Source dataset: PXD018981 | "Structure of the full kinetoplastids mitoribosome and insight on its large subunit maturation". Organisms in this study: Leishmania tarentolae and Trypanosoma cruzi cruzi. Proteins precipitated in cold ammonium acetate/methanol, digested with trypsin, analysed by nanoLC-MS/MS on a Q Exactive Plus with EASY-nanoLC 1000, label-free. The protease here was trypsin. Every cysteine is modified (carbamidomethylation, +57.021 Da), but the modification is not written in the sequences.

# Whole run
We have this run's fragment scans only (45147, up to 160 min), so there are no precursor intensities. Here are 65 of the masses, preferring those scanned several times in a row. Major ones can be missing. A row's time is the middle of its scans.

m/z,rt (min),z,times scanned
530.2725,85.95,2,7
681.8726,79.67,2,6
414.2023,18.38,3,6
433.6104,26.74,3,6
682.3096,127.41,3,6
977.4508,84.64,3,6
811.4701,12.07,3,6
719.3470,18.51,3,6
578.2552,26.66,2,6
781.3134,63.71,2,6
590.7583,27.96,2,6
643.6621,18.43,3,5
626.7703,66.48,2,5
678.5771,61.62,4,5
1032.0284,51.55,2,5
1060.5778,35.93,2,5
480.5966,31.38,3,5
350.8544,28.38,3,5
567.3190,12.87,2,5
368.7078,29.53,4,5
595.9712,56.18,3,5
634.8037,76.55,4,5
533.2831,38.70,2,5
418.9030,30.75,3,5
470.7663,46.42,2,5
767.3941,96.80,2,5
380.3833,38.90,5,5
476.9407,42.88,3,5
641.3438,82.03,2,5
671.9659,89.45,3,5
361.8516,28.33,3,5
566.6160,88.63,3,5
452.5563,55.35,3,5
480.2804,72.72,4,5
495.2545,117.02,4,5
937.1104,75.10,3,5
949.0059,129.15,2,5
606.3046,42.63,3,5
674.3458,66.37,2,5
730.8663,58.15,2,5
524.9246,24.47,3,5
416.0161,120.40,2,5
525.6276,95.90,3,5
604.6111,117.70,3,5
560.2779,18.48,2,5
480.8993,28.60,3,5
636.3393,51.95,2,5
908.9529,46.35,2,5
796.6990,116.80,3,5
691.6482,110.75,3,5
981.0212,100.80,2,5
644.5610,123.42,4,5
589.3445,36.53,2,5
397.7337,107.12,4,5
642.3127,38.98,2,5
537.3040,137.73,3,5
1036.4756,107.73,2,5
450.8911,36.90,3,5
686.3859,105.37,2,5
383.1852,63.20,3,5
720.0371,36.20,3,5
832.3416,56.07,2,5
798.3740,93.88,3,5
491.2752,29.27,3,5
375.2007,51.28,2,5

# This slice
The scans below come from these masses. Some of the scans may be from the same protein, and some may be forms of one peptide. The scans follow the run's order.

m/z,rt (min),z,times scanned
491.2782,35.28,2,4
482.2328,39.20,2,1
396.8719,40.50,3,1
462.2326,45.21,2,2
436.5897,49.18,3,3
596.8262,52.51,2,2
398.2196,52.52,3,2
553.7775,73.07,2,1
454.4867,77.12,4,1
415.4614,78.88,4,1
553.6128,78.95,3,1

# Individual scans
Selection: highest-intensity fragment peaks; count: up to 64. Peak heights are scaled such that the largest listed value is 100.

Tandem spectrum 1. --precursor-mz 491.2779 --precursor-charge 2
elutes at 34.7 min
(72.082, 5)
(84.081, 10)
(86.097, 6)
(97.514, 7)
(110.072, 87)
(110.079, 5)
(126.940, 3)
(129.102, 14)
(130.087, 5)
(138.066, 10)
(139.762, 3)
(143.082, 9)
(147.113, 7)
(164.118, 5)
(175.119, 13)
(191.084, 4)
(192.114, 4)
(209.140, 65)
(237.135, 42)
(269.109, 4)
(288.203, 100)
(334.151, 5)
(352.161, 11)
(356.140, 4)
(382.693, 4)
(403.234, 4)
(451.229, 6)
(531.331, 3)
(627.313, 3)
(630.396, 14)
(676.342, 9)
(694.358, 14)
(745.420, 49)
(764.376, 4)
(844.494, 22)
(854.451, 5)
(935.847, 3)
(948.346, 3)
Proposed peptides: {"HVDVKDLR": "99%"}
Source protein: Uncharacterized protein (C4B63_58g46, A0A2V2V5G4, Trypanosoma cruzi)
Fragment annotation: 72.082 imm(V) | 84.081 imm(K-NH3) | 86.097 imm(L/I) | 110.072 imm(H) | 175.119 y1 | 209.140 a2 | 237.135 b2 | 288.203 y2 | 334.151 b3-H2O | 352.161 b3 | 403.234 y3 | 451.229 b4 | 531.331 y4 | 630.396 y5 | 676.342 b6-H2O | 694.358 b6 | 745.420 y6 | 844.494 y7

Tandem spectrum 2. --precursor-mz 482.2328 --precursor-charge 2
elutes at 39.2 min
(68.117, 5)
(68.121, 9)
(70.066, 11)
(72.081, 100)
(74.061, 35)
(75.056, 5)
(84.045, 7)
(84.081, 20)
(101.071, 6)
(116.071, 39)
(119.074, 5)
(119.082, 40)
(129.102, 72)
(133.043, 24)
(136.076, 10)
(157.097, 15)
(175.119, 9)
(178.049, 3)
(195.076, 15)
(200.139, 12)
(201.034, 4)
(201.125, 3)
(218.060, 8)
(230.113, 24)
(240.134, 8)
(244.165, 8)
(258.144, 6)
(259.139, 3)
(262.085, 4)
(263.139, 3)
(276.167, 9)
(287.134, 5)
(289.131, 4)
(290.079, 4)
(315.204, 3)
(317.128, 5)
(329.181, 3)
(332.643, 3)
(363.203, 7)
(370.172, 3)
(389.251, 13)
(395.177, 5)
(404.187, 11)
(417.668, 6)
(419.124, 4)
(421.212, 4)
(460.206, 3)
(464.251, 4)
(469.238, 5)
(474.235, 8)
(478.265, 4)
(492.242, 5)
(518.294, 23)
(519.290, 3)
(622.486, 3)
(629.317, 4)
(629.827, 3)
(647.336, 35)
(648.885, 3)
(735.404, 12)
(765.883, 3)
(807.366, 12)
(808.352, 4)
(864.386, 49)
Proposed peptides: {"VGCEEITR": "99%"}
Source protein: Uncharacterized protein (C4B63_58g46, A0A2V2V5G4, Trypanosoma cruzi)
Fragment annotation: 72.081 imm(V) | 74.061 imm(T) | 84.045 imm(E-H2O) | 129.102 a2 | 133.043 imm(C(cam)) | 157.097 b2 | 175.119 y1 | 218.060 GC internal | 259.139 y2-NH3 | 262.085 CE-CO internal | 276.167 y2 | 289.131 a3 | 290.079 CE internal | 317.128 b3 | 389.251 y3 | 395.177 y6-H2O²⁺ | 404.187 y6²⁺ | 419.124 CEE internal | 518.294 y4 | 647.336 y5 | 807.366 y6 | 864.386 y7

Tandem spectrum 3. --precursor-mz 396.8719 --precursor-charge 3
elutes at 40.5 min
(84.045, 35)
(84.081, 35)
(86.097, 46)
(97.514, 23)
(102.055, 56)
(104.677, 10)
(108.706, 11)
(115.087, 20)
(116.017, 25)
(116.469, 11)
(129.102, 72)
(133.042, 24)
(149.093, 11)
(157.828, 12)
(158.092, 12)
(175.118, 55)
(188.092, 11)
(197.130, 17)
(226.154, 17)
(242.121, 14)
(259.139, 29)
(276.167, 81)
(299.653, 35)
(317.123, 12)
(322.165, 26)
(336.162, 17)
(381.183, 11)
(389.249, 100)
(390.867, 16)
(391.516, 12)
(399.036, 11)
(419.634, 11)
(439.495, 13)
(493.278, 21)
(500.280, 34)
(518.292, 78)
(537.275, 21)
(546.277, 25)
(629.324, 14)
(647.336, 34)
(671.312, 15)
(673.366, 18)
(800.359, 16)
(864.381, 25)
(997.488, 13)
Relative to scan 2, the neutral mass is about 225.14 Da heavier. Shared peaks include scan 2's y1, y2, y3, y4, y5 and y7.
Proposed peptides: {"PKVGCEEITR": "99%"}
Source protein: Uncharacterized protein (C4B63_58g46, A0A2V2V5G4, Trypanosoma cruzi)
Fragment annotation: 84.045 imm(E-H2O) | 84.081 imm(K-NH3) | 86.097 imm(L/I) | 102.055 imm(E) | 133.042 imm(C(cam)) | 158.092 y1-NH3 | 175.118 y1 | 226.154 b2 | 259.139 y2-NH3 | 276.167 y2 | 336.162 b6²⁺ | 389.249 y3 | 390.867 prec-H2O³⁺ | 500.280 y4-H2O | 518.292 y4 | 537.275 y9-H2O²⁺ | 546.277 y9²⁺ | 629.324 y5-H2O | 647.336 y5 | 671.312 b6 | 800.359 b7 | 864.381 y7

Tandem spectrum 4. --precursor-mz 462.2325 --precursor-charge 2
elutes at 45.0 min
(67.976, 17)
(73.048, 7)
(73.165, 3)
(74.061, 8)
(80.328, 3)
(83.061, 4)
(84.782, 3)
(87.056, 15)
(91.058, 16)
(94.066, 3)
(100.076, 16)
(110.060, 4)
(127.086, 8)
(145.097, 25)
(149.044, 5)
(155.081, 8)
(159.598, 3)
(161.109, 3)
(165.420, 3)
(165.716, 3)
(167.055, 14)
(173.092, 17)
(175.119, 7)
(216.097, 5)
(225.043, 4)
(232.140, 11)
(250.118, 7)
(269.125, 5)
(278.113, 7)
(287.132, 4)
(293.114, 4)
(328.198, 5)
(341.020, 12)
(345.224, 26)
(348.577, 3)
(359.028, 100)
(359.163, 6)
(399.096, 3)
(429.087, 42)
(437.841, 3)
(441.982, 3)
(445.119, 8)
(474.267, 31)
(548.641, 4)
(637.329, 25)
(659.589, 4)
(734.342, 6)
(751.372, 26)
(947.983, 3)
Proposed peptides: {"ATNYEIGR": "99%"}
Source protein: Uncharacterized protein (C4B63_58g46, A0A2V2V5G4, Trypanosoma cruzi)
Fragment annotation: 74.061 imm(T) | 87.056 imm(N) | 145.097 a2 | 155.081 b2-H2O | 173.092 b2 | 175.119 y1 | 232.140 y2 | 269.125 b3-H2O | 287.132 b3 | 328.198 y3-NH3 | 345.224 y3 | 474.267 y4 | 637.329 y5 | 734.342 y6-NH3 | 751.372 y6

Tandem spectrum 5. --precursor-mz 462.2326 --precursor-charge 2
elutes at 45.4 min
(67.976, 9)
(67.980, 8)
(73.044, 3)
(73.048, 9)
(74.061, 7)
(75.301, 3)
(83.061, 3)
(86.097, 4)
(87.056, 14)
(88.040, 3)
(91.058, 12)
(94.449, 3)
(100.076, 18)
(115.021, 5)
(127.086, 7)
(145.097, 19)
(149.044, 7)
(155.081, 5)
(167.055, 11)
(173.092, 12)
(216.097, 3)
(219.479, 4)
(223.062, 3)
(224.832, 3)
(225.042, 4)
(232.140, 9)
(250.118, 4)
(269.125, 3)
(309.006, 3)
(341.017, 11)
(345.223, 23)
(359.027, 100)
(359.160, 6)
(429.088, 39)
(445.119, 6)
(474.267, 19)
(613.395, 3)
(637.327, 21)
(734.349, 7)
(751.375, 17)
Same precursor as scan 4 and at about the same time. Shared peaks include that scan's b2, y2, y3, y4, y5 and y6.
Proposed peptides: {"ATNYEIGR": "99%"}
Source protein: Uncharacterized protein (C4B63_58g46, A0A2V2V5G4, Trypanosoma cruzi)
Fragment annotation: 74.061 imm(T) | 86.097 imm(L/I) | 87.056 imm(N) | 145.097 a2 | 155.081 b2-H2O | 173.092 b2 | 232.140 y2 | 269.125 b3-H2O | 345.223 y3 | 474.267 y4 | 637.327 y5 | 734.349 y6-NH3 | 751.375 y6

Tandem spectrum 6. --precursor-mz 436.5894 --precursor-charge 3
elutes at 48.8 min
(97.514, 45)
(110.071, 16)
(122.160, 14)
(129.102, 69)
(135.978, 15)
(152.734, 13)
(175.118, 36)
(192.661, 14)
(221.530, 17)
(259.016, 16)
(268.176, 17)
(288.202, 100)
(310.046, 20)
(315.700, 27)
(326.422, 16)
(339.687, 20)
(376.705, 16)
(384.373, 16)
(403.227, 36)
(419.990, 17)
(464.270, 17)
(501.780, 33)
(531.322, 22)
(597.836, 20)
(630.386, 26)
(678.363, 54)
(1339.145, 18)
Compared with scan 1, this peptide measures about 326.21 Da heavier. Shared peaks include scan 1's y1, y2, y3, y4 and y5. Shifted by that mass: scan 1's b3 to 678.363 (b6 here).
Proposed peptides: {"IGRHVDVKDLR": "99%"}
Source protein: Uncharacterized protein (C4B63_58g46, A0A2V2V5G4, Trypanosoma cruzi)
Fragment annotation: 110.071 imm(H) | 175.118 y1 | 288.202 y2 | 315.700 y5²⁺ | 339.687 b6²⁺ | 403.227 y3 | 464.270 b4 | 501.780 b9-H2O²⁺ | 531.322 y4 | 597.836 y10²⁺ | 630.386 y5 | 678.363 b6

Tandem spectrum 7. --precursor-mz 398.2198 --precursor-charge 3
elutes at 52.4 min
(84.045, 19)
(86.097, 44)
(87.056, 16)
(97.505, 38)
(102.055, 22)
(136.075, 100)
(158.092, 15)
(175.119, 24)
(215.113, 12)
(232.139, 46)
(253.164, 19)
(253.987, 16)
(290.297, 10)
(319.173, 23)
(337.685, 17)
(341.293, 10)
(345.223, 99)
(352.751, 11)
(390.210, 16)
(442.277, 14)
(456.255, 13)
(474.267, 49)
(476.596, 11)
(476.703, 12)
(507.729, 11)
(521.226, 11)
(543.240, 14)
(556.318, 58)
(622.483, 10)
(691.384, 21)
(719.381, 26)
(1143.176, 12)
Compared with scan 5, the neutral mass is about 269.19 Da heavier. The peaks in common include that scan's y2, y3 and y4. Moved by the same mass: scan 5's b2 to 442.277 (b4 here).
Proposed peptides: {"LRATNYEIGR": "99%"}
Source protein: Uncharacterized protein (C4B63_58g46, A0A2V2V5G4, Trypanosoma cruzi)
Fragment annotation: 84.045 imm(E-H2O) | 86.097 imm(L/I) | 87.056 imm(N) | 102.055 imm(E) | 136.075 imm(Y) | 158.092 y1-NH3 | 175.119 y1 | 215.113 y2-NH3 | 232.139 y2 | 253.164 b2-NH3 | 345.223 y3 | 442.277 b4 | 456.255 y4-H2O | 474.267 y4 | 556.318 b5 | 691.384 a6 | 719.381 b6

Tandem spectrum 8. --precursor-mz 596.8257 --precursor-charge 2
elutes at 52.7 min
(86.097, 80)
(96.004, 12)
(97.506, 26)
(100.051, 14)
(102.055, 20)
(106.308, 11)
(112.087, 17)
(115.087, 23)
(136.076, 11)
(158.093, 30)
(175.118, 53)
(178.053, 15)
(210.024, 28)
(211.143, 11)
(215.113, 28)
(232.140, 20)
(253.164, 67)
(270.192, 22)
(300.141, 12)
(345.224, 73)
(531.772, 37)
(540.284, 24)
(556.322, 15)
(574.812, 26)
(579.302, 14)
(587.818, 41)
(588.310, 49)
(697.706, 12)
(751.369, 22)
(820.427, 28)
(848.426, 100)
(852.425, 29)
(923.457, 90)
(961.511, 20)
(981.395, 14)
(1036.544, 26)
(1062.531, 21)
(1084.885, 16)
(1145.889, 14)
Same neutral mass as scan 7, at another charge and at about the same time. Recurring here: that scan's b5, y1, y2 and y3.
Proposed peptides: {"LRATNYEIGR": "99%"}
Source protein: Uncharacterized protein (C4B63_58g46, A0A2V2V5G4, Trypanosoma cruzi)
Fragment annotation: 86.097 imm(L/I) | 102.055 imm(E) | 112.087 imm(R-NH3) | 136.076 imm(Y) | 158.093 y1-NH3 | 175.118 y1 | 215.113 y2-NH3 | 232.140 y2 | 253.164 b2-NH3 | 270.192 b2 | 345.224 y3 | 531.772 y9-NH3²⁺ | 540.284 y9²⁺ | 556.322 b5 | 587.818 prec-H2O²⁺ | 588.310 prec-NH3²⁺ | 751.369 y6 | 820.427 a7 | 848.426 b7 | 852.425 y7 | 923.457 y8 | 961.511 b8 | 1062.531 y9-NH3

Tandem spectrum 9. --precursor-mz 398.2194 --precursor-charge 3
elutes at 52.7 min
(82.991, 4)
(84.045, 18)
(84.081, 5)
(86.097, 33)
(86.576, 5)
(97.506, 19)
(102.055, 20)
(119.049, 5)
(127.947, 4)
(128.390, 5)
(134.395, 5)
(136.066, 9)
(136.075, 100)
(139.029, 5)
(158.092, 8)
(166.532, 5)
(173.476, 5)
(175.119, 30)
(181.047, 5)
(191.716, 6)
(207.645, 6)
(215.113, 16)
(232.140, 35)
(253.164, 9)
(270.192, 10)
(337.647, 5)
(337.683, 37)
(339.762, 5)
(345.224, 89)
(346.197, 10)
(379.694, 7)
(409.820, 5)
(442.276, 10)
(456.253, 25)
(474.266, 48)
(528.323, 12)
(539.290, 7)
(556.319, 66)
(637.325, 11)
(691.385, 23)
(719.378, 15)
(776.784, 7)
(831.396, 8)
The same neutral mass as scan 8, in a different charge state and at about the same time. The peaks in common include that scan's b2, b5, y1, y2 and y3.
Proposed peptides: {"LRATNYEIGR": "99%"}
Source protein: Uncharacterized protein (C4B63_58g46, A0A2V2V5G4, Trypanosoma cruzi)
Fragment annotation: 84.045 imm(E-H2O) | 86.097 imm(L/I) | 102.055 imm(E) | 136.075 imm(Y) | 158.092 y1-NH3 | 175.119 y1 | 215.113 y2-NH3 | 232.140 y2 | 253.164 b2-NH3 | 270.192 b2 | 345.224 y3 | 442.276 b4 | 456.253 y4-H2O | 474.266 y4 | 528.323 a5 | 539.290 b5-NH3 | 556.319 b5 | 637.325 y5 | 691.385 a6 | 719.378 b6 | 831.396 b7-NH3

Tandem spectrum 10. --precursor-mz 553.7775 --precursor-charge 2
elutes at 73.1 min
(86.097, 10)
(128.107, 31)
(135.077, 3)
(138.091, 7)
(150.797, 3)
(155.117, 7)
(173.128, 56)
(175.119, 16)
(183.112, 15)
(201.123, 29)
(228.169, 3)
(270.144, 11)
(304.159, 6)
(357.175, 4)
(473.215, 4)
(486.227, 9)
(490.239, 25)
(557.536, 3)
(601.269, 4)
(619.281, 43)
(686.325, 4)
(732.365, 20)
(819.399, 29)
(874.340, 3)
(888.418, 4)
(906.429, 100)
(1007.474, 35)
Proposed peptides: {"VTSSIEWER": "99%"}
Source protein: Uncharacterized protein (C4B63_58g46, A0A2V2V5G4, Trypanosoma cruzi)
Fragment annotation: 86.097 imm(L/I) | 173.128 a2 | 175.119 y1 | 183.112 b2-H2O | 201.123 b2 | 270.144 b3-H2O | 304.159 y2 | 357.175 b4-H2O | 473.215 y3-NH3 | 490.239 y3 | 601.269 y4-H2O | 619.281 y4 | 732.365 y5 | 819.399 y6 | 888.418 y7-H2O | 906.429 y7 | 1007.474 y8

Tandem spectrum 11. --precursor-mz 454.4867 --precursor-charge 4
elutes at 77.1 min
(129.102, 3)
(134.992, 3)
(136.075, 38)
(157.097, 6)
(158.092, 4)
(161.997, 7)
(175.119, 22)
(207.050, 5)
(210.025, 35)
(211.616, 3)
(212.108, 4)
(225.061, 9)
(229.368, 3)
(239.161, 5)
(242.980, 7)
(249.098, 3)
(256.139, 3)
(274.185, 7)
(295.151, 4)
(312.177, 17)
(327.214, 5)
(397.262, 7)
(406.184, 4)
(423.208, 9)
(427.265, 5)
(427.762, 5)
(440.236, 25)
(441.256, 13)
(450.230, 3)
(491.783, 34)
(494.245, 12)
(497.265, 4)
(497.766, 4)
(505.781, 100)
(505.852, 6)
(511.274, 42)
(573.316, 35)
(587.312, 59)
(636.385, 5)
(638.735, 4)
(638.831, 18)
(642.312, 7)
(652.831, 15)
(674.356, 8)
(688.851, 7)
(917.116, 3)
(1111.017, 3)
Proposed peptides: {"RVQLRPMEYMAQHR": "99%"}
Source protein: Uncharacterized protein (C4B63_58g46, A0A2V2V5G4, Trypanosoma cruzi)
Fragment annotation: 136.075 imm(Y) | 158.092 y1-NH3 | 175.119 y1 | 212.108 y3-NH3²⁺ | 256.139 y4²⁺ | 295.151 y2-NH3 | 312.177 y2 | 327.214 b5²⁺ | 423.208 y3-NH3 | 440.236 y3 | 441.256 b7²⁺ | 450.230 prec-NH3⁴⁺ | 494.245 y4-NH3 | 497.265 b8-NH3²⁺ | 497.766 b8-NH3²⁺ iso1 | 505.781 b8²⁺ | 511.274 y4 | 587.312 b9²⁺ | 636.385 b5-NH3 | 642.312 y5 | 652.831 b10²⁺

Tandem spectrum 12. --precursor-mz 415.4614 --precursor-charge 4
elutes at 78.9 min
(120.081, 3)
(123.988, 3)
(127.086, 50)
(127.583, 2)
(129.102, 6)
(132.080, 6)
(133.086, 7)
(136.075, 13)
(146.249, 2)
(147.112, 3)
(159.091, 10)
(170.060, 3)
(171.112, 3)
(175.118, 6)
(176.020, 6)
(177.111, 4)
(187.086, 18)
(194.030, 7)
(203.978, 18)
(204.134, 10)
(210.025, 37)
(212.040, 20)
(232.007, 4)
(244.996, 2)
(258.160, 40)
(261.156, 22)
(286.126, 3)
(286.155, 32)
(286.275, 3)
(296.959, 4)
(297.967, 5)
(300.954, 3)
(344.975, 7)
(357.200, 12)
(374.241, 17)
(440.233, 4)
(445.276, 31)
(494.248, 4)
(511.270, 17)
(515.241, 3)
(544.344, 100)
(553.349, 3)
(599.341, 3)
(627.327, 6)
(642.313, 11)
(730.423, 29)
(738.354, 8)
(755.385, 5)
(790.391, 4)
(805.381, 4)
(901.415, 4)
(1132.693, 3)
Compared with scan 11, this peptide measures about 156.10 Da lighter. Shared peaks include that scan's y1, y3, y4 and y5.
Proposed peptides: {"VQLRPMEYMAQHR": "90%"}
Source protein: Uncharacterized protein (C4B63_58g46, A0A2V2V5G4, Trypanosoma cruzi)
Fragment annotation: 136.075 imm(Y) | 175.118 y1 | 440.233 y3 | 494.248 y4-NH3 | 511.270 y4 | 642.313 y5 | 805.381 y6

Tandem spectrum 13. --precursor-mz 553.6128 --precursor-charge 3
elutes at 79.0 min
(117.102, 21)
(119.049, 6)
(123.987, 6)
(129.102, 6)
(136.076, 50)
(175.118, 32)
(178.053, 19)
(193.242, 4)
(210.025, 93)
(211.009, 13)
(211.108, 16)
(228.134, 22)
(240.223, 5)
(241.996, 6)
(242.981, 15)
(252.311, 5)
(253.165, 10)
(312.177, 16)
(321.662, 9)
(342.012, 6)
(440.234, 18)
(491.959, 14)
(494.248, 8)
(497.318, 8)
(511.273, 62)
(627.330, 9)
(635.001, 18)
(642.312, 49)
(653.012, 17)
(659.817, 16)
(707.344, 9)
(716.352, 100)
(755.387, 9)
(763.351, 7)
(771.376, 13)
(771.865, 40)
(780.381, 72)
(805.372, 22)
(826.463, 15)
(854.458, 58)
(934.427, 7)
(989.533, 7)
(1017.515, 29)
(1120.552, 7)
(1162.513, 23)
Same neutral mass as scan 12, in a different charge state and at about the same time. Shared peaks include that scan's y1, y3, y4, y5 and y6.
Proposed peptides: {"VQLRPMEYMAQHR": "99%"}
Source protein: Uncharacterized protein (C4B63_58g46, A0A2V2V5G4, Trypanosoma cruzi)
Fragment annotation: 136.076 imm(Y) | 175.118 y1 | 211.108 b2-NH3 | 228.134 b2 | 312.177 y2 | 321.662 y5²⁺ | 440.234 y3 | 494.248 y4-NH3 | 497.318 b4 | 511.273 y4 | 642.312 y5 | 659.817 y10²⁺ | 707.344 y11-H2O²⁺ | 716.352 y11²⁺ | 771.376 y12-H2O²⁺ | 771.865 y12-NH3²⁺ | 780.381 y12²⁺ | 805.372 y6 | 826.463 a7 | 854.458 b7 | 934.427 y7 | 1017.515 b8 | 1162.513 y9

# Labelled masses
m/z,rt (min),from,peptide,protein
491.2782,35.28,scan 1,HVDVKDLR,Uncharacterized protein (A0A2V2V5G4)
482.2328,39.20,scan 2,VGCEEITR,Uncharacterized protein (A0A2V2V5G4)
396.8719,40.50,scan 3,PKVGCEEITR,Uncharacterized protein (A0A2V2V5G4)
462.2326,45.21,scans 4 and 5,ATNYEIGR,Uncharacterized protein (A0A2V2V5G4)
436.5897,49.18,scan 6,IGRHVDVKDLR,Uncharacterized protein (A0A2V2V5G4)
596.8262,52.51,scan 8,LRATNYEIGR,Uncharacterized protein (A0A2V2V5G4)
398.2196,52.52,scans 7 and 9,LRATNYEIGR,Uncharacterized protein (A0A2V2V5G4)
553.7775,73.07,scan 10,VTSSIEWER,Uncharacterized protein (A0A2V2V5G4)
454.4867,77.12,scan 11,RVQLRPMEYMAQHR,Uncharacterized protein (A0A2V2V5G4)
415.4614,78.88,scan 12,VQLRPMEYMAQHR,Uncharacterized protein (A0A2V2V5G4)
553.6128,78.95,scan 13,VQLRPMEYMAQHR,Uncharacterized protein (A0A2V2V5G4)

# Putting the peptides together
- Scans 1, 2, 3, 4, 5, 6, 7, 8, 9, 10, 11, 12 and 13: 9 peptides of Uncharacterized protein (C4B63_58g46, A0A2V2V5G4, Trypanosoma cruzi). These scans cover residues 10-19, 23-36, 67-77 and 110-128 of its 151 residues.